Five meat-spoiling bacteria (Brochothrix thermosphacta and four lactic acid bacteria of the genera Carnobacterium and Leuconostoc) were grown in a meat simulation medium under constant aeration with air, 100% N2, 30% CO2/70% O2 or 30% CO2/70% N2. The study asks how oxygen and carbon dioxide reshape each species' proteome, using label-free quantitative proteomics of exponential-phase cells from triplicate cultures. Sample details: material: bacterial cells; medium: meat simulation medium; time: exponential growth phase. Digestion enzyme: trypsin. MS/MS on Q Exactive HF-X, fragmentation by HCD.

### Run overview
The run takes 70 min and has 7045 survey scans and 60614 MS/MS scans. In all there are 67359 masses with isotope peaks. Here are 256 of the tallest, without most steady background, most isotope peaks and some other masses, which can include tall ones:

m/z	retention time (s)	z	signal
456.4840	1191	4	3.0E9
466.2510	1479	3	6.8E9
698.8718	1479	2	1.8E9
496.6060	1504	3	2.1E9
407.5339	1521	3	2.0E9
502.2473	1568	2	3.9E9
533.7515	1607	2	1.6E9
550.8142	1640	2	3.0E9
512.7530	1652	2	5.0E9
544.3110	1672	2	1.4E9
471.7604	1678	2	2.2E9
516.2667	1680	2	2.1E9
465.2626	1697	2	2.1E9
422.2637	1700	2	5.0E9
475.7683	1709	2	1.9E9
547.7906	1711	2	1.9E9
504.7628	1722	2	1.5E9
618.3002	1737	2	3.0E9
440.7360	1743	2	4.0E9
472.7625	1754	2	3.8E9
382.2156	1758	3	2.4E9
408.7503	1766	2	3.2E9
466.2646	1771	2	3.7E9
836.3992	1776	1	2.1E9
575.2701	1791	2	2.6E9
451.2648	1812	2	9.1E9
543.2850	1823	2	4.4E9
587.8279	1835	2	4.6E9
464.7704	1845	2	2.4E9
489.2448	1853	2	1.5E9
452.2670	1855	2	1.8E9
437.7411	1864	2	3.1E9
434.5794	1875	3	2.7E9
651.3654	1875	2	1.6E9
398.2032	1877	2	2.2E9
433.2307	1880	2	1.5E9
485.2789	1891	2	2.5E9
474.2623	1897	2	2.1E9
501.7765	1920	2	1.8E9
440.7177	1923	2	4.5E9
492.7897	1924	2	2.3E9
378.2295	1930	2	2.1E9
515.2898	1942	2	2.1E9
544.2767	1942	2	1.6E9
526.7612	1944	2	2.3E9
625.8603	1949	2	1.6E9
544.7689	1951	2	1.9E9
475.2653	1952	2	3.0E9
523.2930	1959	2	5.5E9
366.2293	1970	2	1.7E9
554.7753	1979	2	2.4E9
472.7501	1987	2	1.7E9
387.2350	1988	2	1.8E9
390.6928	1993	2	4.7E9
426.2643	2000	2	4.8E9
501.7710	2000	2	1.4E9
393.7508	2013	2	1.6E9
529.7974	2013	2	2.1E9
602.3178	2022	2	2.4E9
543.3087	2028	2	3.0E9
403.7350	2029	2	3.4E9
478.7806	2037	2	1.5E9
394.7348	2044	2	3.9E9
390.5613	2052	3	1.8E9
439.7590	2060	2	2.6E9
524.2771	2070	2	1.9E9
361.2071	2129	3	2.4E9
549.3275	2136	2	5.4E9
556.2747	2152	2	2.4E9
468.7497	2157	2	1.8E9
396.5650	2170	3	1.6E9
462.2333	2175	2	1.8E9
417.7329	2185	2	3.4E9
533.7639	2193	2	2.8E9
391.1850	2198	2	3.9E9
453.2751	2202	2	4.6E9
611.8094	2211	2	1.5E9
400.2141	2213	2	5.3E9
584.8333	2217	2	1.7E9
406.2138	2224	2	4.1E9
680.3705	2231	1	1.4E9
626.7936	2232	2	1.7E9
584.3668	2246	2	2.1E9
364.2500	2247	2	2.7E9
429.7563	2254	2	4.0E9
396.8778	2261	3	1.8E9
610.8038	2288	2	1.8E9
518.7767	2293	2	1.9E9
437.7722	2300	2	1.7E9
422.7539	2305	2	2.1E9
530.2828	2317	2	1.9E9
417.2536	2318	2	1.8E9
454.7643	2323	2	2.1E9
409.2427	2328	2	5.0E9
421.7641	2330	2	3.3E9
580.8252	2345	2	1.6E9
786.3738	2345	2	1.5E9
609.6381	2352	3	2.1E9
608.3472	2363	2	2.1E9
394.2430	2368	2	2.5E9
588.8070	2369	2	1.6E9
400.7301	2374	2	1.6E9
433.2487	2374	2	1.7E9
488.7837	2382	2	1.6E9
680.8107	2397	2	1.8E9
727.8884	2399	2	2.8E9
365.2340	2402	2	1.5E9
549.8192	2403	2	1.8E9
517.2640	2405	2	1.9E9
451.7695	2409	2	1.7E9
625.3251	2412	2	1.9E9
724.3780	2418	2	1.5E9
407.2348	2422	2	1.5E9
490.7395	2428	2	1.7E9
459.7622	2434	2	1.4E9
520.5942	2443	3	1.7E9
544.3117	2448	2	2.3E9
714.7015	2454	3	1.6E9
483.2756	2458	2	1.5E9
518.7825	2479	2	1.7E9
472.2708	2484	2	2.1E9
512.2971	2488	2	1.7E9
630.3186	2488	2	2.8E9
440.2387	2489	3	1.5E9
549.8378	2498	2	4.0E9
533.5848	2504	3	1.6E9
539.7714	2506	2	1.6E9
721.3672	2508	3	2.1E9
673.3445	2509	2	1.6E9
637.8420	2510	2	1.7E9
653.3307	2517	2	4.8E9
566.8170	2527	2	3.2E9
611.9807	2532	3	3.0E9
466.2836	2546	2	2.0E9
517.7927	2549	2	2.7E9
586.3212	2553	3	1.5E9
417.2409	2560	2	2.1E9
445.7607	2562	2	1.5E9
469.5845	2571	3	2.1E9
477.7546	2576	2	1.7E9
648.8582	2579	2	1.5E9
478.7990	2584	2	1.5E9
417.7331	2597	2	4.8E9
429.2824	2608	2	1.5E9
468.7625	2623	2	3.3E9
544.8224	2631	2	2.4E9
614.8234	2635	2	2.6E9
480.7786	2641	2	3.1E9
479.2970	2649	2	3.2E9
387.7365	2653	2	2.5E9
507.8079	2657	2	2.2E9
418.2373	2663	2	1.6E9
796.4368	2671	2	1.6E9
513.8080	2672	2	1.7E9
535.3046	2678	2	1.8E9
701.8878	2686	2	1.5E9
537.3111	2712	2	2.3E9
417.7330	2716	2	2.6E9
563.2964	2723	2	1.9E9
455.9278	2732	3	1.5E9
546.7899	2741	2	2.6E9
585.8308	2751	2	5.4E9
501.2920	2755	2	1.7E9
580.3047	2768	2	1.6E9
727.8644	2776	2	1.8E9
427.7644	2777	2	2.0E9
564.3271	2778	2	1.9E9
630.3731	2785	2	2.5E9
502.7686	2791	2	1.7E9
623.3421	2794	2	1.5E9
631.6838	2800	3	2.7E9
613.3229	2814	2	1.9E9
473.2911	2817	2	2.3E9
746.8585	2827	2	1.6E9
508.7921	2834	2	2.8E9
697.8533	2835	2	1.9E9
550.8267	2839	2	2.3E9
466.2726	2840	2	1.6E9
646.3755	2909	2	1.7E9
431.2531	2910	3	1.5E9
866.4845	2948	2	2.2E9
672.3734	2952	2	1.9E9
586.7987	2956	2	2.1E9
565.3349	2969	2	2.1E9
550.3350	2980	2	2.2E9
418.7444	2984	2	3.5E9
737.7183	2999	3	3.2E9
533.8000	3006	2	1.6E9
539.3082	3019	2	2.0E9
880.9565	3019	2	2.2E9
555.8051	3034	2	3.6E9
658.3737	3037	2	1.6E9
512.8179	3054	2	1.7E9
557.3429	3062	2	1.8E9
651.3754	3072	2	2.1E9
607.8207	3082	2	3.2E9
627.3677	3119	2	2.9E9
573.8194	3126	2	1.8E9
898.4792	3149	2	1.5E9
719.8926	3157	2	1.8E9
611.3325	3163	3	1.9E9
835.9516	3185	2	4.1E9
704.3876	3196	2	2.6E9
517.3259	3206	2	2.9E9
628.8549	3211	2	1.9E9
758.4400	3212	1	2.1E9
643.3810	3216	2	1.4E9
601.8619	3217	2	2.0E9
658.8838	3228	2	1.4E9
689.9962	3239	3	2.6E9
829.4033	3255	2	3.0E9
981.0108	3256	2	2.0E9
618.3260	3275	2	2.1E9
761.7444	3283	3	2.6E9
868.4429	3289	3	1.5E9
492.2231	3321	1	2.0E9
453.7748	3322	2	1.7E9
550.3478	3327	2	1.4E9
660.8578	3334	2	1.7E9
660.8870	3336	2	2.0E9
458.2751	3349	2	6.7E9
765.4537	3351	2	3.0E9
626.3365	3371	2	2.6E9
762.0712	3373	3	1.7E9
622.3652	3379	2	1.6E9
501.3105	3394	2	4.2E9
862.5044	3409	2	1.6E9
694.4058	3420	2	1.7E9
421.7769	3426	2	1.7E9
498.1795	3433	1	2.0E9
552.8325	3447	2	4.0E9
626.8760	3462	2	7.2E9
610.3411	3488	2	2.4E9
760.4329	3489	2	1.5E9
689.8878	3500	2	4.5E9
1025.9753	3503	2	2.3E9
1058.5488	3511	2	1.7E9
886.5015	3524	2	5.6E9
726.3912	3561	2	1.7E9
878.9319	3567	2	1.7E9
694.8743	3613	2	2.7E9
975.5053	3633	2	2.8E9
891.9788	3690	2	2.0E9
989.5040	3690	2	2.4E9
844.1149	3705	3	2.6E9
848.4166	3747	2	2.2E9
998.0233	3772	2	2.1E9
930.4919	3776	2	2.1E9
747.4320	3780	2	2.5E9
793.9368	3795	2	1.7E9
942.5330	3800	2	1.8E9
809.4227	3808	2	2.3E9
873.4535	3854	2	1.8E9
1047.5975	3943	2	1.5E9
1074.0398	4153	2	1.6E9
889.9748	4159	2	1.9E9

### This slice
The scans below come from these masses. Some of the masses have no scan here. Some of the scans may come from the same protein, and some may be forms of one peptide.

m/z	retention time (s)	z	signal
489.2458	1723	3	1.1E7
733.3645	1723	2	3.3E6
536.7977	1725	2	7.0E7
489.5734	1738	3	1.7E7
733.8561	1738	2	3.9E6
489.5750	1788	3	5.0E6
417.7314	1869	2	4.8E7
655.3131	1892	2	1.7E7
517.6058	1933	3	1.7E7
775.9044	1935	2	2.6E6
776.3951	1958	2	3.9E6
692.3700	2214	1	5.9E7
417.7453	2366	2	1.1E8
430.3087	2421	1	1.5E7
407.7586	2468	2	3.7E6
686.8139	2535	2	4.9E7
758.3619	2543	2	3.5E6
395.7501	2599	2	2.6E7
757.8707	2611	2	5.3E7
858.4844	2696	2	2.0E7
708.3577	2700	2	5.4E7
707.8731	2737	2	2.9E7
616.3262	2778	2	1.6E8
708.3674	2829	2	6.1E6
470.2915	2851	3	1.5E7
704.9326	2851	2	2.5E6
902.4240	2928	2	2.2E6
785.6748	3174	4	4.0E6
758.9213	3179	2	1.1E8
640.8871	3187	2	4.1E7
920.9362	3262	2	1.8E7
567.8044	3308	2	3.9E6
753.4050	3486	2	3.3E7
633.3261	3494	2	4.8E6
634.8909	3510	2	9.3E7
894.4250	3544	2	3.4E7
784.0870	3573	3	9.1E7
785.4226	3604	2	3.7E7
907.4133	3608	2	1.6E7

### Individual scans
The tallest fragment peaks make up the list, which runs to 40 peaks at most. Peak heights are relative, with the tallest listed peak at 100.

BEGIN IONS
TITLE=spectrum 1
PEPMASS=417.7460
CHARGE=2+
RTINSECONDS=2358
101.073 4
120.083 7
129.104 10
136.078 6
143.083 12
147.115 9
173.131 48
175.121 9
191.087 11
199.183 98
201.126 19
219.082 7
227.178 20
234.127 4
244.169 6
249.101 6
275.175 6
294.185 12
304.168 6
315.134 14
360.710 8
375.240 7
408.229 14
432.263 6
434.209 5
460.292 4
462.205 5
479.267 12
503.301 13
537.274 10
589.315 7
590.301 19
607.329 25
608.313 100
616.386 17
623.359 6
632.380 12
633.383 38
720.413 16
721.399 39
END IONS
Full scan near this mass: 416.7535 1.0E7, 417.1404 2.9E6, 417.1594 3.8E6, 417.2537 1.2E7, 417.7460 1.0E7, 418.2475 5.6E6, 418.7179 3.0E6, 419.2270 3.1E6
Labelled peaks: 120.083 -> F immonium, 129.104 -> y1-H2O, 147.115 -> y1, 199.183 -> a2, 227.178 -> b2, 294.185 -> y2, 315.134 -> AEN internal, 408.229 -> y3, 462.205 -> AENF internal, 537.274 -> y4, 590.301 -> y5-H2O, 608.313 -> y5, 721.399 -> y6
Top hit: LLAENFK
Assignment confidence: confident

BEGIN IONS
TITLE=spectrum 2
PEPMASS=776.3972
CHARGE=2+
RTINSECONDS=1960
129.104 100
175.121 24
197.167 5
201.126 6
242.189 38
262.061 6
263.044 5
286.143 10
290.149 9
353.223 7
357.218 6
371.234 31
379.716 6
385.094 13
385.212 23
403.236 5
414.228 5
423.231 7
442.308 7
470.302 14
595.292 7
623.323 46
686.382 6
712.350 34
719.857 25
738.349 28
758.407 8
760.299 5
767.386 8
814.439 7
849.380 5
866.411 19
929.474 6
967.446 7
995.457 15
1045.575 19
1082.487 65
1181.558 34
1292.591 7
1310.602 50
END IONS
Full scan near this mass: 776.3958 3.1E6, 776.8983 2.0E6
Labelled peaks: 175.121 -> y1, 242.189 -> b2, 290.149 -> y2, 353.223 -> b3-H2O, 357.218 -> KEV internal, 371.234 -> b3, 403.236 -> y3, 442.308 -> a4, 470.302 -> b4, 623.323 -> y5, 686.382 -> b6, 719.857 -> y12(2+), 738.349 -> y6, 767.386 -> p-H2O(2+), 814.439 -> b7, 849.380 -> y7-NH3, 866.411 -> y7, 929.474 -> b8, 995.457 -> y8, 1082.487 -> y9, 1181.558 -> y10, 1292.591 -> y11-H2O, 1310.602 -> y11
Top hit: LKEVSEQN[+0.9840]GYIDR
Assignment confidence: confident

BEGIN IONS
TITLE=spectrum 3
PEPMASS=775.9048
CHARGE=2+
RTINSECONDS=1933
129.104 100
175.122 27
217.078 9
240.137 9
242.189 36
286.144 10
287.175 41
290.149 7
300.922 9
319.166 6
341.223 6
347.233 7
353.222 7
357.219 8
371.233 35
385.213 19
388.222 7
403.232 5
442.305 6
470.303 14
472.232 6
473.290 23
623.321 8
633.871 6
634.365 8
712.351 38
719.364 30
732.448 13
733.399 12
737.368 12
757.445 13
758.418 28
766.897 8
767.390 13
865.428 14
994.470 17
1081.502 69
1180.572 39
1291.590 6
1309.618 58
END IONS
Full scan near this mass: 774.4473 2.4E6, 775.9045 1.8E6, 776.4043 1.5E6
Against scan 2, this peptide measures about 0.98 Da lighter. The peaks in common include scan 2's b2, b3, b4, y1, y2, y3 and y5. Moved by the same mass: that scan's y6 to 737.368, y7 to 865.428, y8 to 994.470, y9 to 1081.502, y10 to 1180.572.
Labelled peaks: 175.122 -> y1, 242.189 -> b2, 290.149 -> y2, 353.222 -> b3-H2O, 357.219 -> KEV internal, 371.233 -> b3, 403.232 -> y3, 442.305 -> a4, 470.303 -> b4, 623.321 -> y5, 719.364 -> y12(2+), 737.368 -> y6, 766.897 -> p-H2O(2+), 767.390 -> p-NH3(2+), 865.428 -> y7, 994.470 -> y8, 1081.502 -> y9, 1180.572 -> y10, 1309.618 -> y11
Top hit: LKEVSEQNGYIDR
Assignment confidence: confident

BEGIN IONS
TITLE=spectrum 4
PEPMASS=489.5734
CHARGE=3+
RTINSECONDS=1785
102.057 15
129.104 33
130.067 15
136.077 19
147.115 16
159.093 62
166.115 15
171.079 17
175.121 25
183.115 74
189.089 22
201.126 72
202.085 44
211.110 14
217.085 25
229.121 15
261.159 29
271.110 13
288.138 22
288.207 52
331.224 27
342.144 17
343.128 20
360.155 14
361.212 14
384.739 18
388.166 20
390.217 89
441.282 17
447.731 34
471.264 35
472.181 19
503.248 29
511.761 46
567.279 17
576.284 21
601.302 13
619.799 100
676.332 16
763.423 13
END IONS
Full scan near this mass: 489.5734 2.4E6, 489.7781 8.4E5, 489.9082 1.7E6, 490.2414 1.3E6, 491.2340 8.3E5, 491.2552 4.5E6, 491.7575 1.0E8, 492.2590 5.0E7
Labelled peaks: 102.057 -> a1, 136.077 -> Y immonium, 166.115 -> y2(2+), 175.121 -> y1, 189.089 -> SE-CO internal, 201.126 -> a2, 211.110 -> b2-H2O, 217.085 -> SE internal, 229.121 -> b2, 331.224 -> y2, 390.217 -> y6(2+), 447.731 -> y7(2+), 503.248 -> y8-NH3(2+), 511.761 -> y8(2+), 567.279 -> y9-H2O(2+), 576.284 -> y9(2+), 619.799 -> y10(2+)
Top hit: EVSEQN[+0.9840]GYIDRR
Assignment confidence: confident

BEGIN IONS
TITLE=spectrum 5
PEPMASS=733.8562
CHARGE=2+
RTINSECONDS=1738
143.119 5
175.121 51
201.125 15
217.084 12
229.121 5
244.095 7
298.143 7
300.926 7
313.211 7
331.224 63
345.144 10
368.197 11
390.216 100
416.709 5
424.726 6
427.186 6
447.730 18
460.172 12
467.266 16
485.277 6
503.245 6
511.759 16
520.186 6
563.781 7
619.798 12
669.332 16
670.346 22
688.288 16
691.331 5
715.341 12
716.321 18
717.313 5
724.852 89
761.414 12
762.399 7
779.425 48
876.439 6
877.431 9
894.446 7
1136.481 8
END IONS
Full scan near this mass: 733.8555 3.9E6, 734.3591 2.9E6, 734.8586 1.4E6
The same neutral mass as scan 4, at another charge. Recurring here: scan 4's b2, y1, y2, y6(2+), y7(2+), y8(2+) and y10(2+).
Labelled peaks: 175.121 -> y1, 201.125 -> a2, 217.084 -> SE internal, 229.121 -> b2, 244.095 -> QN[+0.9840] internal, 298.143 -> b3-H2O, 313.211 -> y2-H2O, 331.224 -> y2, 345.144 -> SEQ internal, 390.216 -> y6(2+), 427.186 -> b4-H2O, 447.730 -> y7(2+), 460.172 -> SEQN[+0.9840] internal, 503.245 -> y8-NH3(2+), 511.759 -> y8(2+), 619.798 -> y10(2+), 669.332 -> y11(2+), 688.288 -> b6, 724.852 -> p-H2O(2+), 761.414 -> y6-H2O, 762.399 -> y6-NH3, 779.425 -> y6, 876.439 -> y7-H2O, 877.431 -> y7-NH3, 894.446 -> y7, 1136.481 -> b10
Top hit: EVSEQN[+0.9840]GYIDRR
Assignment confidence: confident

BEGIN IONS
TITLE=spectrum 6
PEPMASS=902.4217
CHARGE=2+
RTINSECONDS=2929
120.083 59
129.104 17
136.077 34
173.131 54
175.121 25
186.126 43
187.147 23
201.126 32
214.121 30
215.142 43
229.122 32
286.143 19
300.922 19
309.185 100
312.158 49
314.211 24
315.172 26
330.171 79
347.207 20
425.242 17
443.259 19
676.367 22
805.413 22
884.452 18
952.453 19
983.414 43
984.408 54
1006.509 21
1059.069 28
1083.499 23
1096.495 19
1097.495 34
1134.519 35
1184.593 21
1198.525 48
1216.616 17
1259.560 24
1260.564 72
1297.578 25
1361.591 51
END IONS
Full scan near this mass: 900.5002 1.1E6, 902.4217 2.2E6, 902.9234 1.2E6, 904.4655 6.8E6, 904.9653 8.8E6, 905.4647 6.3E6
Labelled peaks: 136.077 -> Y immonium, 175.121 -> y1, 201.126 -> a2, 229.122 -> b2, 312.158 -> b3-H2O, 330.171 -> b3, 347.207 -> y3, 425.242 -> b4-H2O, 443.259 -> b4, 676.367 -> y6, 805.413 -> y7, 952.453 -> y8, 1083.499 -> y9, 1134.519 -> y10-CH4SO, 1198.525 -> y10, 1361.591 -> y11
Top hit: IDTLYDMM[+15.9949]ETEVTAR
Assignment confidence: probable

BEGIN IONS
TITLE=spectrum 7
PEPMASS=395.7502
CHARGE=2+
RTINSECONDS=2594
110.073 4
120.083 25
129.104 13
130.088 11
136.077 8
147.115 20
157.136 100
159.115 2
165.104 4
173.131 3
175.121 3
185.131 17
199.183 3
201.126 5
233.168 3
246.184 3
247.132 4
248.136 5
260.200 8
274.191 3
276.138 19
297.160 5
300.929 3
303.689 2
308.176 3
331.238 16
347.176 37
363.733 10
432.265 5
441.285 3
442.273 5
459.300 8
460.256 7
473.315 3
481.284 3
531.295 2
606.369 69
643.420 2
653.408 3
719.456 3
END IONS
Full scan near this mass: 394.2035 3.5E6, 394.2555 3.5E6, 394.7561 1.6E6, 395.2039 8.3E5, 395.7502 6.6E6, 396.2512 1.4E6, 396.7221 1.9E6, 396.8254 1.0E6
Labelled peaks: 120.083 -> F immonium, 129.104 -> y1-H2O, 130.088 -> y1-NH3, 147.115 -> y1, 157.136 -> a2, 185.131 -> b2, 260.200 -> y2, 276.138 -> FQ internal, 303.689 -> y5(2+), 331.238 -> y3, 347.176 -> FQA internal, 432.265 -> a4, 441.285 -> y4-H2O, 442.273 -> y4-NH3, 459.300 -> y4, 460.256 -> b4, 531.295 -> b5, 606.369 -> y5, 719.456 -> y6
Top hit: AIFQAIK
Assignment confidence: confident

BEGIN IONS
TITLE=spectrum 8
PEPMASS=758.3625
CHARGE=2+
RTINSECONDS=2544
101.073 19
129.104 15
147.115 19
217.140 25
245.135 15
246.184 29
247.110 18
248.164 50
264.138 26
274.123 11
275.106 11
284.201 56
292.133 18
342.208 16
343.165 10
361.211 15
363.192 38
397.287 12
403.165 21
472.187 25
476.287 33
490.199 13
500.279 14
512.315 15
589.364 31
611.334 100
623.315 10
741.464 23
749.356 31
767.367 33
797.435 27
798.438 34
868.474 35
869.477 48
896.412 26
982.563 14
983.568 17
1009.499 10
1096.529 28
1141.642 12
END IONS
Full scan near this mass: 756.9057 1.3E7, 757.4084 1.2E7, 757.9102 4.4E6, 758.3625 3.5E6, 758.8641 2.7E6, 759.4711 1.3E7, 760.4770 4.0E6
Labelled peaks: 101.073 -> a1, 129.104 -> y1-H2O, 147.115 -> y1, 246.184 -> y2, 264.138 -> a2, 274.123 -> b2-H2O, 275.106 -> b2-NH3, 292.133 -> b2, 361.211 -> y3, 403.165 -> b3-NH3, 490.199 -> b4-NH3, 623.315 -> y5, 749.356 -> b6, 767.367 -> y7, 896.412 -> y8, 1009.499 -> y9, 1096.529 -> y10
Top hit: QYQSLEGSFN[+0.9840]DVK
Assignment confidence: confident

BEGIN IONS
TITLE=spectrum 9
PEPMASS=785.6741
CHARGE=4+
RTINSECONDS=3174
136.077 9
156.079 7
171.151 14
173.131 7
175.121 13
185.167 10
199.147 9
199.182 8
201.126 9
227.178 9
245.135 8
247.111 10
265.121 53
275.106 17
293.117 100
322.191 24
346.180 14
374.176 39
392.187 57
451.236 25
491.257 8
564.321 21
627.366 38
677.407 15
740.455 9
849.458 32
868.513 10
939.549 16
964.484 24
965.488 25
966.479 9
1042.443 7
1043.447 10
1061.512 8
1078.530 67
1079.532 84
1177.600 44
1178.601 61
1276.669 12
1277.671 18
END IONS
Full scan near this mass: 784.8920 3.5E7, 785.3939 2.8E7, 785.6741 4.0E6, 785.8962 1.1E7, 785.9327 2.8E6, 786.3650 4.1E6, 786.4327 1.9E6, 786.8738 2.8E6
Labelled peaks: none made
Top hit: unidentified

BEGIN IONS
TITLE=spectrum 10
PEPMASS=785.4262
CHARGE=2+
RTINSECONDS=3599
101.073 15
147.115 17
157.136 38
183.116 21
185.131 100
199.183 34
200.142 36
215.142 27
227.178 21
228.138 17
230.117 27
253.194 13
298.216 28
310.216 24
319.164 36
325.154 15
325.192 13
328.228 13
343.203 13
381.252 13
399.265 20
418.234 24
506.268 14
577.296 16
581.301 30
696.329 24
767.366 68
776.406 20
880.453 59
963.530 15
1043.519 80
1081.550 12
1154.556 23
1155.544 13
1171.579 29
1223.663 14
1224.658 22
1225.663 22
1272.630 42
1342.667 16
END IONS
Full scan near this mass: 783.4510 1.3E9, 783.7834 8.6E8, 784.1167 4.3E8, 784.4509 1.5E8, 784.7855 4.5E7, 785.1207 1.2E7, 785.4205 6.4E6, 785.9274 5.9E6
Labelled peaks: 101.073 -> Q immonium, 147.115 -> y1, 157.136 -> a2, 185.131 -> b2, 215.142 -> LT internal, 230.117 -> TQ internal, 298.216 -> b3, 319.164 -> y3, 325.192 -> LTQ-H2O internal, 343.203 -> LTQ internal, 381.252 -> b4-H2O, 399.265 -> b4, 418.234 -> y4, 506.268 -> LTQY internal, 581.301 -> y5, 696.329 -> y6, 767.366 -> y7, 880.453 -> y8, 1043.519 -> y9, 1154.556 -> y10-NH3, 1171.579 -> y10, 1272.630 -> y11
Top hit: LALTQYIADYVGDK
Assignment confidence: confident

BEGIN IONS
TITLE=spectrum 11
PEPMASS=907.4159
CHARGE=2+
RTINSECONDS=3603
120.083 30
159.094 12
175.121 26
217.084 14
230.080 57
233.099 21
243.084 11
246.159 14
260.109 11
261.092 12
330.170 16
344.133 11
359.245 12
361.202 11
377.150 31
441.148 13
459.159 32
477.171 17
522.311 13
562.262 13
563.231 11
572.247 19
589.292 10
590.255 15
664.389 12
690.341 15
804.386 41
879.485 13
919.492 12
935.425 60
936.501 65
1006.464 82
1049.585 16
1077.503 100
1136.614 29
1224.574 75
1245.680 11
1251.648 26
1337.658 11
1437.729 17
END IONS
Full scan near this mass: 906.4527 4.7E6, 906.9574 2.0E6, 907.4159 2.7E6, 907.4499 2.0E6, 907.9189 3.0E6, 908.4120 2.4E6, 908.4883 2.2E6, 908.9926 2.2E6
Labelled peaks: 120.083 -> F immonium, 159.094 -> W immonium, 175.121 -> y1, 217.084 -> TD internal, 233.099 -> a2, 243.084 -> b2-H2O, 261.092 -> b2, 330.170 -> TDL internal, 344.133 -> b3-H2O, 361.202 -> y2, 459.159 -> b4-H2O, 477.171 -> b4, 562.262 -> a5, 572.247 -> b5-H2O, 589.292 -> y4, 590.255 -> b5, 690.341 -> y5, 804.386 -> y6, 935.425 -> y7, 1006.464 -> y8, 1077.503 -> y9, 1224.574 -> y10, 1337.658 -> y11
Top hit: EMTDLFAAMNTNNWR
Assignment confidence: confident

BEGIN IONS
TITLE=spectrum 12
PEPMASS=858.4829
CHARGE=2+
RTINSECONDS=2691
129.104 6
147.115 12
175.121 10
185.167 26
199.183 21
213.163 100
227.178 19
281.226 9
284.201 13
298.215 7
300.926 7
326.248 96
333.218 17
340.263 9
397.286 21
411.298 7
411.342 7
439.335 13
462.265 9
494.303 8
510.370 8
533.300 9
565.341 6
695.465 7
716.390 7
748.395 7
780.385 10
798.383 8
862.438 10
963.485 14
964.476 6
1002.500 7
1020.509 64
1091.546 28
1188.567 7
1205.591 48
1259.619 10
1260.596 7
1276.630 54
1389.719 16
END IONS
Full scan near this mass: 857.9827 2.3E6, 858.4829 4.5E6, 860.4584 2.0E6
Labelled peaks: 129.104 -> y1-H2O, 147.115 -> y1, 185.167 -> a2, 199.183 -> LL-CO internal, 213.163 -> b2, 227.178 -> LL internal, 298.215 -> LIA internal, 326.248 -> b3, 333.218 -> y3, 340.263 -> LLI internal, 439.335 -> b4, 462.265 -> y4, 510.370 -> b5, 533.300 -> y5, 748.395 -> y7, 862.438 -> y8, 963.485 -> y9, 1002.500 -> y10-H2O, 1020.509 -> y10, 1091.546 -> y11, 1188.567 -> y12-NH3, 1205.591 -> y12, 1276.630 -> y13, 1389.719 -> y14
Top hit: VLLIANAGTNNTAESVK at M+1
Assignment confidence: confident

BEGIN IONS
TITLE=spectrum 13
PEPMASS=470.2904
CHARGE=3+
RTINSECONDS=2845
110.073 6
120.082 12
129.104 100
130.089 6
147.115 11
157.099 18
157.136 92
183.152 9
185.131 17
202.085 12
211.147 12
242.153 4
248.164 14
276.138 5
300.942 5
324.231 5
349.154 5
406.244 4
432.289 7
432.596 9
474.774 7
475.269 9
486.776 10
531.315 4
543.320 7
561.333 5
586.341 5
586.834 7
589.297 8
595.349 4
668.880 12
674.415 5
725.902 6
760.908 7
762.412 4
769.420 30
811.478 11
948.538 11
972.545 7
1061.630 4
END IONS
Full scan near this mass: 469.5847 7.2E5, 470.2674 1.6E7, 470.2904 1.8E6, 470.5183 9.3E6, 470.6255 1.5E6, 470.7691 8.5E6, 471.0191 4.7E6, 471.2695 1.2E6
Labelled peaks: 129.104 -> y1-H2O, 130.089 -> y1-NH3, 147.115 -> y1, 183.152 -> a2, 211.147 -> b2, 324.231 -> b3, 432.596 -> y11(3+), 486.776 -> y8(2+), 543.320 -> y9(2+), 762.412 -> y6, 972.545 -> y8
Top hit: LPILPLTEQEKK
Assignment confidence: probable
Looks chimeric with: AIGVSNFQIHHLEALTK/4 at m/z 470.27, with 185.131 -> b2, 242.153 -> b3, 248.164 -> y2, 432.289 -> y4, 561.333 -> y5, 674.415 -> y6, 811.478 -> y7, 948.538 -> y8, 1061.630 -> y9

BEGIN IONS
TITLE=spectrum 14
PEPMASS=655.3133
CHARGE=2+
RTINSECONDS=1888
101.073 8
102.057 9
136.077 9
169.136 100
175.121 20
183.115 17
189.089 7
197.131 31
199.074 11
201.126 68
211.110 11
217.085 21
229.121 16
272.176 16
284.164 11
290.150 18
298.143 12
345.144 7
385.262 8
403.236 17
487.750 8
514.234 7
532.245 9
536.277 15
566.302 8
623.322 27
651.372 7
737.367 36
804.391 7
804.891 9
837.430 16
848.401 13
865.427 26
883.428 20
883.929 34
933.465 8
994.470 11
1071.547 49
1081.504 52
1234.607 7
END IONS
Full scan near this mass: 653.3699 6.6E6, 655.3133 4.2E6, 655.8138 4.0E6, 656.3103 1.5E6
Compared with scan 3, the neutral mass is about 241.18 Da lighter. Recurring here: scan 3's y1, y2, y3, y5, y6, y7, y8 and y9. Shifted by that mass: that scan's b4 to 229.121 (b2 here).
Labelled peaks: 101.073 -> Q immonium, 102.057 -> a1, 136.077 -> Y immonium, 175.121 -> y1, 189.089 -> SE-CO internal, 199.074 -> SE-H2O internal, 201.126 -> a2, 211.110 -> b2-H2O, 217.085 -> SE internal, 229.121 -> b2, 290.150 -> y2, 298.143 -> b3-H2O, 345.144 -> SEQ internal, 403.236 -> y3, 532.245 -> y9-H2O(2+), 566.302 -> y4, 623.322 -> y5, 737.367 -> y6, 848.401 -> y7-NH3, 865.427 -> y7, 994.470 -> y8, 1081.504 -> y9
Top hit: EVSEQNGYIDR
Assignment confidence: confident

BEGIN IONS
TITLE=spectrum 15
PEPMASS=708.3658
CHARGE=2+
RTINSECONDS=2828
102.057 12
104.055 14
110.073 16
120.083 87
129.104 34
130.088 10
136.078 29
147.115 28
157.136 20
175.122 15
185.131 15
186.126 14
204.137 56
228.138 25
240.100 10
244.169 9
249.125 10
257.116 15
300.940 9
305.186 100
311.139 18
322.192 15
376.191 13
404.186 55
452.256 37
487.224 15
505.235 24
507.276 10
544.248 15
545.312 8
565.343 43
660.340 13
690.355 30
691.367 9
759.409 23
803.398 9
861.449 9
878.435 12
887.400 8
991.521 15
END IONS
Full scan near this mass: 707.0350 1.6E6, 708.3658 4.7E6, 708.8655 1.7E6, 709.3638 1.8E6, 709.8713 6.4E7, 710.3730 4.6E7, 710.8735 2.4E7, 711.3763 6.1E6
Labelled peaks: none made
Top hit: no reliable match

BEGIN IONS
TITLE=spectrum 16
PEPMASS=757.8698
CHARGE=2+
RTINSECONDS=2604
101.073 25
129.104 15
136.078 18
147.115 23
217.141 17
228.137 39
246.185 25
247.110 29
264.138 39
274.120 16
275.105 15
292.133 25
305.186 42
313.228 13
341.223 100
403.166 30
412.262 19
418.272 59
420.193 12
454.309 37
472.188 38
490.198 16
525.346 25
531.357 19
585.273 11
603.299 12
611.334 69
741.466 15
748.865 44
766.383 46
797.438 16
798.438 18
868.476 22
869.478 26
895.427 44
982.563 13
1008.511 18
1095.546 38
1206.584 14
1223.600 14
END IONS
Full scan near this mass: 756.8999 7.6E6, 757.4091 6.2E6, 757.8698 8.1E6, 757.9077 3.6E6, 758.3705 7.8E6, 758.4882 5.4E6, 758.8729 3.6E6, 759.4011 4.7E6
Against scan 8, this peptide measures about 0.99 Da lighter. Shared peaks include that scan's b2, y1 and y2. Moved by the same mass: that scan's y7 to 766.383, y8 to 895.427, y9 to 1008.511, y10 to 1095.546.
Labelled peaks: 101.073 -> a1, 129.104 -> y1-H2O, 136.078 -> Y immonium, 147.115 -> y1, 246.185 -> y2, 264.138 -> a2, 274.120 -> b2-H2O, 275.105 -> b2-NH3, 292.133 -> b2, 403.166 -> b3-NH3, 420.193 -> b3, 490.198 -> b4-NH3, 603.299 -> y11-H2O(2+), 748.865 -> p-H2O(2+), 766.383 -> y7, 895.427 -> y8, 1008.511 -> y9, 1095.546 -> y10, 1206.584 -> y11-NH3, 1223.600 -> y11
Top hit: QYQSLEGSFNDVK
Assignment confidence: confident

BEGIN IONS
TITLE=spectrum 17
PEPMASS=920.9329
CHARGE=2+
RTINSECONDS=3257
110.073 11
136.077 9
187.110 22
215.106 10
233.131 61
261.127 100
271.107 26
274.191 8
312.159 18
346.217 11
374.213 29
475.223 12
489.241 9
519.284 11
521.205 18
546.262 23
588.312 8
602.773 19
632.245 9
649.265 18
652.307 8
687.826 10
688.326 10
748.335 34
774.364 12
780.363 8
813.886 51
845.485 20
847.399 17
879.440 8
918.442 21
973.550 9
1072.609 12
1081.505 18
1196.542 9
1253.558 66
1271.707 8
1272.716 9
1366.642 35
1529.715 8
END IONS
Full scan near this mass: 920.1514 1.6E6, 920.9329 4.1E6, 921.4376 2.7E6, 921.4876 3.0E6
Labelled peaks: 110.073 -> H immonium, 136.077 -> Y immonium, 187.110 -> a2, 215.106 -> b2, 233.131 -> PY-CO internal, 261.127 -> PY internal, 271.107 -> y2, 312.159 -> b3, 374.213 -> PYI internal, 475.223 -> b4, 521.205 -> y4, 546.262 -> PYIGD internal, 588.312 -> b5, 632.245 -> y5-NH3, 649.265 -> y5, 748.335 -> y6, 813.886 -> y14(2+), 847.399 -> y7, 918.442 -> y8, 1081.505 -> y9, 1196.542 -> y10, 1253.558 -> y11, 1366.642 -> y12, 1529.715 -> y13
Top hit: DVPYIGDYAVVQSYHD
Assignment confidence: confident

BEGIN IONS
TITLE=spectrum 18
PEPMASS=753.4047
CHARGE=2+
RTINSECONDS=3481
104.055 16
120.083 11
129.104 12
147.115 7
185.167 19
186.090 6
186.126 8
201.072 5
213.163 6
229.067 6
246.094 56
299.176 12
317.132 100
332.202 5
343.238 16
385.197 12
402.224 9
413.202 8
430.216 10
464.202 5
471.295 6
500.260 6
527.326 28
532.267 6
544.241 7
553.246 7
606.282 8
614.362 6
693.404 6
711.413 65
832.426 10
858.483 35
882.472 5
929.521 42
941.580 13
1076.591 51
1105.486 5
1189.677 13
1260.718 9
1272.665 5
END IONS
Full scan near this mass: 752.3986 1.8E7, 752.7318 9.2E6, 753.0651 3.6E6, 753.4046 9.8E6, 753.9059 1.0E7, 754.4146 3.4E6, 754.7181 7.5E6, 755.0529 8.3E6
Labelled peaks: 104.055 -> M immonium, 120.083 -> F immonium, 129.104 -> y1-H2O, 147.115 -> y1, 186.090 -> NA internal, 229.067 -> b2-NH3, 246.094 -> b2, 299.176 -> NAL internal, 317.132 -> b3, 332.202 -> ALF internal, 343.238 -> y3, 402.224 -> a4, 430.216 -> b4, 527.326 -> y5, 614.362 -> y6, 693.404 -> y7-H2O, 711.413 -> y7, 858.483 -> y8, 929.521 -> y9, 1076.591 -> y10, 1189.677 -> y11, 1260.718 -> y12
Top hit: MNALFAFPSPSPVK
Assignment confidence: confident

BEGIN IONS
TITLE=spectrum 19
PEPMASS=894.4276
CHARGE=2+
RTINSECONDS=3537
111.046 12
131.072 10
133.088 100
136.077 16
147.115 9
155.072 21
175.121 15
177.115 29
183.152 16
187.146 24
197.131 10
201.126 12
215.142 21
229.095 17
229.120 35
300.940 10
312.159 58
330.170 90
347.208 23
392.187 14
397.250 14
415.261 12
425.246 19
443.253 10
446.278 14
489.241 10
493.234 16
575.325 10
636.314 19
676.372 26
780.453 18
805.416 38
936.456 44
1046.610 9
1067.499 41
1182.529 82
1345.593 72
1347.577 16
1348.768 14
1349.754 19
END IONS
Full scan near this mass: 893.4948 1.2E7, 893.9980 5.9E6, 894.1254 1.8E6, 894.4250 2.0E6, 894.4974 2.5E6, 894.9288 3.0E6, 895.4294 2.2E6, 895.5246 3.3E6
Against scan 6, the neutral mass is about 15.99 Da lighter. Shared peaks include that scan's b2, b3, b4, y1, y3, y6 and y7. Shifted by that mass: scan 6's y8 to 936.456, y9 to 1067.499, y10 to 1182.529, y11 to 1345.593.
Labelled peaks: 136.077 -> Y immonium, 175.121 -> y1, 187.146 -> TL-CO internal, 197.131 -> TL-H2O internal, 201.126 -> a2, 215.142 -> TL internal, 229.120 -> b2, 312.159 -> b3-H2O, 330.170 -> b3, 347.208 -> y3, 392.187 -> LYD internal, 415.261 -> a4, 425.246 -> b4-H2O, 443.253 -> b4, 446.278 -> y4, 493.234 -> DTLY internal, 575.325 -> y5, 676.372 -> y6, 805.416 -> y7, 936.456 -> y8, 1067.499 -> y9, 1182.529 -> y10, 1345.593 -> y11
Top hit: IDTLYDMMETEVTAR
Assignment confidence: confident

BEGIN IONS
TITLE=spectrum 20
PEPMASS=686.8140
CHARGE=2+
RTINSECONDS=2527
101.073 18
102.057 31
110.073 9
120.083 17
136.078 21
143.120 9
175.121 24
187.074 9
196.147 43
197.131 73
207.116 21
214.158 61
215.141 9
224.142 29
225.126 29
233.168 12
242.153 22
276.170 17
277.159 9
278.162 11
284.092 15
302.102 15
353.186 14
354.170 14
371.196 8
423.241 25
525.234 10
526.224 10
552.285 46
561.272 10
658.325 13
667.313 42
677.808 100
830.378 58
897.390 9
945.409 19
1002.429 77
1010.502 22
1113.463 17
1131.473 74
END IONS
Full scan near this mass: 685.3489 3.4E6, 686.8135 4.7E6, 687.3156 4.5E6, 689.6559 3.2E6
Labelled peaks: 101.073 -> a1, 102.057 -> E immonium, 120.083 -> F immonium, 136.078 -> Y immonium, 175.121 -> y1, 187.074 -> EG internal, 214.158 -> a2, 224.142 -> b2-H2O, 225.126 -> b2-NH3, 242.153 -> b2, 276.170 -> y2, 284.092 -> EGD-H2O internal, 302.102 -> EGD internal, 353.186 -> b3-H2O, 354.170 -> b3-NH3, 371.196 -> b3, 423.241 -> y3, 525.234 -> b5-H2O, 526.224 -> b5-NH3, 552.285 -> y4, 667.313 -> y5, 677.808 -> p-H2O(2+), 830.378 -> y6, 945.409 -> y7, 1002.429 -> y8, 1113.463 -> y9-H2O, 1131.473 -> y9
Top hit: QLEGDYDEFTR
Assignment confidence: confident

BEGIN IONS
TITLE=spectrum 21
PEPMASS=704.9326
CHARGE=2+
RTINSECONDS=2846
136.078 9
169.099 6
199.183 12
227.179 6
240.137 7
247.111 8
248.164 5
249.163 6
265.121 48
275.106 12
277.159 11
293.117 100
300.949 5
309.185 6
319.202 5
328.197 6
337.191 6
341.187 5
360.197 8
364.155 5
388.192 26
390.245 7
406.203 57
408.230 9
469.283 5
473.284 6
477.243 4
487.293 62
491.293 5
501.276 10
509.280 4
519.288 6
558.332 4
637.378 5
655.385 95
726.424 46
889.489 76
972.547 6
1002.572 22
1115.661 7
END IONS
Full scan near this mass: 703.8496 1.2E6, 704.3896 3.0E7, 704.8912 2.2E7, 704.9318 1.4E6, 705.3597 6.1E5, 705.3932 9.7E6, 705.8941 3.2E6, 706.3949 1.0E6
Labelled peaks: 972.547 -> y8
Top hit: LPILPLTEQEKK
Assignment confidence: possible

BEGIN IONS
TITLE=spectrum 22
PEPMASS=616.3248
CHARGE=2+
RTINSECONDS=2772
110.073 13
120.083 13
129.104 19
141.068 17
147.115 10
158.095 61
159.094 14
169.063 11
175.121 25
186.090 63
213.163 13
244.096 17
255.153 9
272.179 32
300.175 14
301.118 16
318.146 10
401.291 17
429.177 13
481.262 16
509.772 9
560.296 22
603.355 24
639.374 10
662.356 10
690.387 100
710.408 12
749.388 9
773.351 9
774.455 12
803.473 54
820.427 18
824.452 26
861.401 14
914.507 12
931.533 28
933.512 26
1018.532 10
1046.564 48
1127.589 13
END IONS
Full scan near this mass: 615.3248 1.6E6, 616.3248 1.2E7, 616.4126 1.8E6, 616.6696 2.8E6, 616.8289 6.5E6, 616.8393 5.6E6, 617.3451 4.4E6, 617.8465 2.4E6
Labelled peaks: 158.095 -> a2, 169.063 -> b2-NH3, 175.121 -> y1, 186.090 -> b2, 244.096 -> DQ internal, 301.118 -> b3, 401.291 -> y3, 429.177 -> b4, 603.355 -> y5, 690.387 -> y6, 803.473 -> y7, 914.507 -> y8-NH3, 931.533 -> y8, 1046.564 -> y9
Top hit: NADQLSSDLLR
Assignment confidence: confident
Looks chimeric with: WLLASTNSNVK/2 at m/z 616.84, with 147.115 -> y1, 300.175 -> b2, 662.356 -> y6, 749.388 -> y7, 820.427 -> y8, 933.512 -> y9

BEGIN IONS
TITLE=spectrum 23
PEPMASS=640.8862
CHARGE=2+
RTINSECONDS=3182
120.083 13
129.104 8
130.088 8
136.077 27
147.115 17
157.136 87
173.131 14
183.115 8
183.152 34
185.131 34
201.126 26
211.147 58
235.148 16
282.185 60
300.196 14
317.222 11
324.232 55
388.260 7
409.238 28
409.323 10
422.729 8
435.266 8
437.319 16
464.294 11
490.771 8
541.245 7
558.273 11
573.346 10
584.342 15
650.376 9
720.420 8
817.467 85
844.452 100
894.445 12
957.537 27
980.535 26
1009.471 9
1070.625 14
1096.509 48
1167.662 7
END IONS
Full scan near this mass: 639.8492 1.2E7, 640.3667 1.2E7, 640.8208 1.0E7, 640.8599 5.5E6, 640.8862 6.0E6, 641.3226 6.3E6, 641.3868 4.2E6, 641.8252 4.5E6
Relative to scan 13, the neutral mass is about 128.09 Da lighter. The peaks in common include scan 13's b2, b3 and y1. Shifted by that mass, divided by the ion's charge: that scan's y8 to 844.452 (y7 here), y8(2+) to 422.729 (y7(2+) here).
Labelled peaks: 129.104 -> y1-H2O, 130.088 -> y1-NH3, 147.115 -> y1, 183.152 -> a2, 211.147 -> b2, 324.232 -> b3, 409.323 -> a4, 422.729 -> y7(2+), 437.319 -> b4, 584.342 -> y10(2+), 844.452 -> y7, 957.537 -> y8, 1070.625 -> y9
Top hit: LPILPLTEQEK
Assignment confidence: confident

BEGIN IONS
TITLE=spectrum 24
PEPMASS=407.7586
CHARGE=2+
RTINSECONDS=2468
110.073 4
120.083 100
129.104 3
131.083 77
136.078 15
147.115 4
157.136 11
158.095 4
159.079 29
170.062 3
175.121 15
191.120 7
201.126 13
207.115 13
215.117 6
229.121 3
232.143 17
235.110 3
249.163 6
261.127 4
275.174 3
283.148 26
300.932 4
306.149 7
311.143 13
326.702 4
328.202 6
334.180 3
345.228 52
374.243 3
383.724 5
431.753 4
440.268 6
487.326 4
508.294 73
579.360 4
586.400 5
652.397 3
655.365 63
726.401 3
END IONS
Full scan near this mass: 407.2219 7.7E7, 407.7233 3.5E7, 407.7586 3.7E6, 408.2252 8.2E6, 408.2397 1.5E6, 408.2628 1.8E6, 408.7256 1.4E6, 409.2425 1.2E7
Labelled peaks: 129.104 -> y1-H2O, 147.115 -> y1, 201.126 -> a2, 229.121 -> b2, 275.174 -> y3, 374.243 -> y4, 487.326 -> y5, 586.400 -> y6
Top hit: DIVIVAGK
Assignment confidence: likely
Alternative assignments: EVVLLNK (unlikely)
Looks chimeric with: SAFYIGR/2 at m/z 407.22, with 159.079 -> b2, 175.121 -> y1, 232.143 -> y2, 306.149 -> b3, 345.228 -> y3, 508.294 -> y4, 655.365 -> y5, 726.401 -> y6

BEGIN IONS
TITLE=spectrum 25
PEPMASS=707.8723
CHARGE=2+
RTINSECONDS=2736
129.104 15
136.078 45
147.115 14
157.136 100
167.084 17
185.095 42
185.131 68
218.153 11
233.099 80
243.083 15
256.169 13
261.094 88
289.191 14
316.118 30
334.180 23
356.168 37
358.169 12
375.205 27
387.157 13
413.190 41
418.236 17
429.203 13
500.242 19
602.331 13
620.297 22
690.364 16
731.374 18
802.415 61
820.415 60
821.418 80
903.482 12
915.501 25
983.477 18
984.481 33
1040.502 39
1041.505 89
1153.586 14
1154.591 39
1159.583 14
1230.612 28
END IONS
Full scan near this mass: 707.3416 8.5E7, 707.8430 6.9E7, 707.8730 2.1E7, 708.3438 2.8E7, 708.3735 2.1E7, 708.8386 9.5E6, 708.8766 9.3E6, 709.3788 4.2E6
Labelled peaks: 129.104 -> y1-H2O, 147.115 -> y1, 157.136 -> a2, 185.131 -> b2, 256.169 -> b3, 316.118 -> ADE internal, 375.205 -> y3, 429.203 -> IADE internal, 500.242 -> b5, 602.331 -> y5, 731.374 -> y6, 802.415 -> y7, 915.501 -> y8, 1154.591 -> b11, 1159.583 -> y10, 1230.612 -> y11
Top hit: AIADEIAENINNK
Assignment confidence: confident
Looks chimeric with: EMLGYLSSDEAAK/2 at m/z 707.34, with 218.153 -> y2, 261.094 -> b2, 289.191 -> y3, 418.236 -> y4, 620.297 -> y6, 820.415 -> y8, 983.477 -> y9, 1040.502 -> y10, 1153.586 -> y11

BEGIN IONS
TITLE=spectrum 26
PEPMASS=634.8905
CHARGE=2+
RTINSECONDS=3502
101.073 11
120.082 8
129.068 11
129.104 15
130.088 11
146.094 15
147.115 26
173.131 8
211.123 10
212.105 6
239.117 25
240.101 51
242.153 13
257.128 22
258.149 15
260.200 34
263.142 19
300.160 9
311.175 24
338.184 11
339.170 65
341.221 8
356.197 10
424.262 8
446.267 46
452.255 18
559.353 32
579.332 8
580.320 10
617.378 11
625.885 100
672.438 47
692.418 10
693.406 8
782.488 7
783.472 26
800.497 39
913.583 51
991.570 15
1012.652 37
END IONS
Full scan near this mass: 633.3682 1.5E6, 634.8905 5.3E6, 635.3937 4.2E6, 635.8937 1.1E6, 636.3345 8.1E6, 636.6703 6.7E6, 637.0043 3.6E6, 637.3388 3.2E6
Labelled peaks: 101.073 -> a1, 129.104 -> y1-H2O, 130.088 -> y1-NH3, 147.115 -> y1, 239.117 -> b2-H2O, 240.101 -> b2-NH3, 242.153 -> LQ internal, 257.128 -> b2, 260.200 -> y2, 300.160 -> LGE internal, 338.184 -> b3-H2O, 339.170 -> b3-NH3, 341.221 -> QVL internal, 356.197 -> b3, 446.267 -> y4, 452.255 -> b4-NH3, 559.353 -> y5, 579.332 -> b5-H2O, 580.320 -> b5-NH3, 625.885 -> p-H2O(2+), 672.438 -> y6, 692.418 -> b6-H2O, 693.406 -> b6-NH3, 782.488 -> y7-H2O, 783.472 -> y7-NH3, 800.497 -> y7, 913.583 -> y8, 991.570 -> b9-H2O, 1012.652 -> y9
Top hit: QQVLQLLGELK
Assignment confidence: confident

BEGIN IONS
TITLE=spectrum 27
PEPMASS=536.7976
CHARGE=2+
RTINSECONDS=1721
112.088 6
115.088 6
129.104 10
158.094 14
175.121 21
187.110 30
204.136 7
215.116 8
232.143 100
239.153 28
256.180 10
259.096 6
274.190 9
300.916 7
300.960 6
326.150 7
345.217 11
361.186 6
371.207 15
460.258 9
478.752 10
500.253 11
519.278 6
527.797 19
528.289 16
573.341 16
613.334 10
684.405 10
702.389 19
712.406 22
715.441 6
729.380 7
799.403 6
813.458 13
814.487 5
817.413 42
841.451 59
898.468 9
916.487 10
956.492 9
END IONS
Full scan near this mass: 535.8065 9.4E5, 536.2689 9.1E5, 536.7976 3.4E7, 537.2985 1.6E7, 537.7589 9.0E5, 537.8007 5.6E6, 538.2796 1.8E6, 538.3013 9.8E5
Labelled peaks: 112.088 -> R-NH3 immonium, 158.094 -> y1-NH3, 175.121 -> y1, 215.116 -> y2-NH3, 232.143 -> y2, 239.153 -> b2-NH3, 256.180 -> b2, 361.186 -> y3, 371.207 -> b3, 460.258 -> y4, 478.752 -> y8-NH3(2+), 500.253 -> b4, 527.797 -> p-H2O(2+), 528.289 -> p-NH3(2+), 573.341 -> y5, 613.334 -> b5, 702.389 -> y6, 712.406 -> b6, 799.403 -> y7-H2O, 813.458 -> a7, 817.413 -> y7, 841.451 -> b7, 898.468 -> b8, 956.492 -> y8-NH3
Top hit: VRDELVEGR
Assignment confidence: confident

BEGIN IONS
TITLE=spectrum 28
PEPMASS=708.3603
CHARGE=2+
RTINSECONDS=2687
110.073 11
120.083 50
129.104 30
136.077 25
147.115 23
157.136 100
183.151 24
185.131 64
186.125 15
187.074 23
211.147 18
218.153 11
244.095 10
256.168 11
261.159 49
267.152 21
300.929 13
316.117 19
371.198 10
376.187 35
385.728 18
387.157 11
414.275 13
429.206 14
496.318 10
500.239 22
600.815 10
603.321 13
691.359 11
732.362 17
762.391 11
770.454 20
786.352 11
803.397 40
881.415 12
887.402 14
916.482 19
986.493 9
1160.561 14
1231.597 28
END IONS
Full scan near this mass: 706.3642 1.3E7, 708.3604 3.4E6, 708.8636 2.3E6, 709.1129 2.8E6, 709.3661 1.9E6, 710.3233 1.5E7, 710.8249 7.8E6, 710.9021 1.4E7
Compared with scan 25, the neutral mass is about 0.98 Da heavier. The peaks in common include scan 25's b2, b3, b5 and y1. Shifted by that mass: scan 25's y3 to 376.187, y5 to 603.321, y6 to 732.362, y7 to 803.397, y8 to 916.482.
Labelled peaks: 129.104 -> y1-H2O, 147.115 -> y1, 157.136 -> a2, 185.131 -> b2, 187.074 -> AD internal, 244.095 -> EN internal, 256.168 -> b3, 261.159 -> y2, 316.117 -> ADE internal, 371.198 -> b4, 376.187 -> y3, 429.206 -> IADE internal, 500.239 -> b5, 603.321 -> y5, 732.362 -> y6, 803.397 -> y7, 916.482 -> y8, 1160.561 -> y10, 1231.597 -> y11
Top hit: AIADEIAENIN[+0.9840]NK
Assignment confidence: probable

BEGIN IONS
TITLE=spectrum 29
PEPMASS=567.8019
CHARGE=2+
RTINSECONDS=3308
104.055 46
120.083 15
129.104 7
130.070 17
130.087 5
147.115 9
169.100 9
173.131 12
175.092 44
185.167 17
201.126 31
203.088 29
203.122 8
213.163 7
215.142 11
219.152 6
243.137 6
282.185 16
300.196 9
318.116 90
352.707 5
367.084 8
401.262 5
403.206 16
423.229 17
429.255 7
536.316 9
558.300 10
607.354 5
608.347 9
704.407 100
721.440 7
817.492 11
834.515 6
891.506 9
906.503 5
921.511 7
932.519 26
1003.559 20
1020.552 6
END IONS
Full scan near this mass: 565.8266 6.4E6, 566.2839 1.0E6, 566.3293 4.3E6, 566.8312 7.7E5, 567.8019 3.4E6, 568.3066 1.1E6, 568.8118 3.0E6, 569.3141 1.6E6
Labelled peaks: 104.055 -> M immonium, 120.083 -> F immonium, 129.104 -> y1-H2O, 130.087 -> y1-NH3, 147.115 -> y1, 169.100 -> PA internal, 175.092 -> a2, 203.088 -> b2, 282.185 -> IPA internal, 318.116 -> b3, 352.707 -> y6(2+), 423.229 -> y3, 429.255 -> PALF internal, 536.316 -> y4, 558.300 -> PALFE internal, 607.354 -> y5, 704.407 -> y6, 817.492 -> y7, 932.519 -> y8, 1003.559 -> y9
Top hit: MADIPALFEK
Assignment confidence: confident

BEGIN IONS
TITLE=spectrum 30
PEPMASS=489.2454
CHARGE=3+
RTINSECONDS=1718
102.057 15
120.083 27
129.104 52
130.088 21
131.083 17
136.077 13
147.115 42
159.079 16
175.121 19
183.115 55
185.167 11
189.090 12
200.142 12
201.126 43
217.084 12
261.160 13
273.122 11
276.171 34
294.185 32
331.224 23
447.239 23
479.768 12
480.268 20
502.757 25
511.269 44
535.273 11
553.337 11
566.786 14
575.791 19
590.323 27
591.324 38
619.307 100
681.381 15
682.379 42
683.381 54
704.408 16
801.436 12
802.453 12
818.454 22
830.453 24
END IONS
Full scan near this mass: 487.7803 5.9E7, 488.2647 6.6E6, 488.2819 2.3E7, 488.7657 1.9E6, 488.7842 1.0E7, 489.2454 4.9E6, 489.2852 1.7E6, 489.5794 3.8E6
Against scan 5, this peptide measures about 0.98 Da lighter. Shared peaks include that scan's y1 and y2. Shifted by that mass, divided by the ion's charge: that scan's y7(2+) to 447.239, y8(2+) to 511.269, y10(2+) to 619.307.
Labelled peaks: 102.057 -> a1, 136.077 -> Y immonium, 175.121 -> y1, 201.126 -> a2, 331.224 -> y2, 447.239 -> y7(2+), 502.757 -> y8-NH3(2+), 511.269 -> y8(2+), 566.786 -> y9-H2O(2+), 575.791 -> y9(2+), 619.307 -> y10(2+)
Top hit: EVSEQNGYIDRR
Assignment confidence: confident

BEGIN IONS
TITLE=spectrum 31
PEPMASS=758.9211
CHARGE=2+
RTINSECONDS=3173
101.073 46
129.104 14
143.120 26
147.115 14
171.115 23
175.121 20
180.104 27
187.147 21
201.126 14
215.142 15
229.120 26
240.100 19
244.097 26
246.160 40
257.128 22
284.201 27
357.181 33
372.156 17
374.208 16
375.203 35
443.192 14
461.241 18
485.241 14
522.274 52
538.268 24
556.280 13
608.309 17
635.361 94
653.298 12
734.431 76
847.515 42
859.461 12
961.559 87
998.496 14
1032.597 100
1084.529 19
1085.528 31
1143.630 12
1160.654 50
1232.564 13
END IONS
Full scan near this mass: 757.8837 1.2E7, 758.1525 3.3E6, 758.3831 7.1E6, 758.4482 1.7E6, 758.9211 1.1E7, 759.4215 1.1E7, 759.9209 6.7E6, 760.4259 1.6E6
Labelled peaks: 101.073 -> Q immonium, 175.121 -> y1, 201.126 -> a2, 229.120 -> b2, 244.097 -> DQ internal, 246.160 -> y2, 257.128 -> QQ internal, 357.181 -> b3, 372.156 -> DQQ internal, 375.203 -> y3, 443.192 -> DQQA internal, 485.241 -> b4, 522.274 -> y4, 538.268 -> b5-H2O, 556.280 -> b5, 635.361 -> y5, 653.298 -> b6-NH3, 734.431 -> y6, 847.515 -> y7, 961.559 -> y8, 1032.597 -> y9, 1143.630 -> y10-NH3, 1160.654 -> y10
Top hit: IDQQANLVLFEAR
Assignment confidence: confident

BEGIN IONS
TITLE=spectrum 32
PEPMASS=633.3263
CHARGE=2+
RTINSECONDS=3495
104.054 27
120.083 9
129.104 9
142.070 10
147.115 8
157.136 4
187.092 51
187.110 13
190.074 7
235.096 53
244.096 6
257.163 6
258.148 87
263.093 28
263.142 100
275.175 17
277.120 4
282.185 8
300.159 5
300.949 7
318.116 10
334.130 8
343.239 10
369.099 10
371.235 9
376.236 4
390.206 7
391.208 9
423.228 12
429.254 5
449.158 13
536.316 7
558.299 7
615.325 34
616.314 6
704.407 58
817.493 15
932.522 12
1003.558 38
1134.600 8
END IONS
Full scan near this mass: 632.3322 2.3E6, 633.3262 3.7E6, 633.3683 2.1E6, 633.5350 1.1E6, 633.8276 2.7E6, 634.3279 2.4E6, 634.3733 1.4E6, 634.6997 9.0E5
Against scan 29, the neutral mass is about 131.05 Da heavier. The peaks in common include that scan's y1, y3, y4, y6, y7, y8 and y9. Moved by the same mass: scan 29's b2 to 334.130 (b3 here), b3 to 449.158 (b4 here).
Labelled peaks: 104.054 -> M immonium, 120.083 -> F immonium, 129.104 -> y1-H2O, 147.115 -> y1, 235.096 -> a2, 258.148 -> y2-H2O, 263.093 -> b2, 277.120 -> FE internal, 282.185 -> IPA internal, 300.159 -> ADI internal, 318.116 -> MAD internal, 334.130 -> b3, 390.206 -> LFE internal, 423.228 -> y3, 429.254 -> PALF internal, 449.158 -> b4, 536.316 -> y4, 558.299 -> PALFE internal, 704.407 -> y6, 817.493 -> y7, 932.522 -> y8, 1003.558 -> y9, 1134.600 -> y10
Top hit: MMADIPALFEK
Assignment confidence: confident

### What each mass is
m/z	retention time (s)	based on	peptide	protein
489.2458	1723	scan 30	EVSEQNGYIDRR	ezrA
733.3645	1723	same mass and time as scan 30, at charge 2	EVSEQNGYIDRR	ezrA
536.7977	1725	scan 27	VRDELVEGR	ezrA
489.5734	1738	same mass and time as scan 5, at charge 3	EVSEQN[+0.9840]GYIDRR	ezrA
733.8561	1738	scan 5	EVSEQN[+0.9840]GYIDRR	ezrA
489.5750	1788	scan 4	EVSEQN[+0.9840]GYIDRR	ezrA
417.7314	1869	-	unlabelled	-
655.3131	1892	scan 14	EVSEQNGYIDR	ezrA
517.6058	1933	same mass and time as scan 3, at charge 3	LKEVSEQNGYIDR	ezrA
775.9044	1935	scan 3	LKEVSEQNGYIDR	ezrA
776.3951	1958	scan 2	LKEVSEQN[+0.9840]GYIDR	ezrA
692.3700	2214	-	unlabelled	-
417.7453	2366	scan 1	LLAENFK	ezrA
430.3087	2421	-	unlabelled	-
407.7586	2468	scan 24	DIVIVAGK (uncertain)	murE, if the peptide is right
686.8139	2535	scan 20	QLEGDYDEFTR	ezrA
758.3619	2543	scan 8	QYQSLEGSFN[+0.9840]DVK	ezrA
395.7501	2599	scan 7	AIFQAIK	murE
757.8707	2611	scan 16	QYQSLEGSFNDVK	ezrA
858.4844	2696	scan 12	VLLIANAGTNNTAESVK at M+1	dapA
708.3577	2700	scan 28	AIADEIAENIN[+0.9840]NK	murE
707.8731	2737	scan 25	AIADEIAENINNK	murE
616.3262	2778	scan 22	NADQLSSDLLR	ezrA
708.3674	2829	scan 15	unlabelled	-
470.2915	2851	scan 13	LPILPLTEQEKK	dapA
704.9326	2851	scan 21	LPILPLTEQEKK (uncertain)	dapA, if the peptide is right
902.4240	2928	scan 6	IDTLYDMM[+15.9949]ETEVTAR	ezrA
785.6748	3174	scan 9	unlabelled	-
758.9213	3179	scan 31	IDQQANLVLFEAR	ezrA
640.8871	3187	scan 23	LPILPLTEQEK	dapA
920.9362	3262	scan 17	DVPYIGDYAVVQSYHD	murE
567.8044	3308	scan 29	MADIPALFEK	ezrA
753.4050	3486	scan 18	MNALFAFPSPSPVK	dapA
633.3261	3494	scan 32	MMADIPALFEK	ezrA
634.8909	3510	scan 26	QQVLQLLGELK	ezrA
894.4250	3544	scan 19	IDTLYDMMETEVTAR	ezrA
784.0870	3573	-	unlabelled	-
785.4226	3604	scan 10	LALTQYIADYVGDK	dapA
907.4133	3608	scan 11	EMTDLFAAMNTNNWR	dapA

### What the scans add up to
- Scans 1, 2, 3, 4, 5, 6, 8, 14, 16, 19, 20, 22, 26, 27, 29, 30, 31 and 32: 13 peptides of Septation ring formation regulator EzrA (ezrA, A0ABP2B9Y7). These scans cover residues 46-54, 65-77, 84-96, 156-162, 176-186, 213-223, 266-305 and 311-321 of its 570 residues.
- Scans 7, 17, 25 and 28: 3 peptides of UDP-N-acetylmuramyl-tripeptide synthetase (murE, A0A9Q3SX47). These scans cover residues 420-432, 445-451 and 476-491 of its 491 residues. Scan 24 may belong here too.
- Scans 10, 11, 12, 13, 18 and 23: 6 peptides of 4-hydroxy-tetrahydrodipicolinate synthase (dapA, A0ABM9V1T7). These scans cover residues 59-89, 216-230, 243-256 and 271-282 of its 292 residues. Scan 21 may belong here too.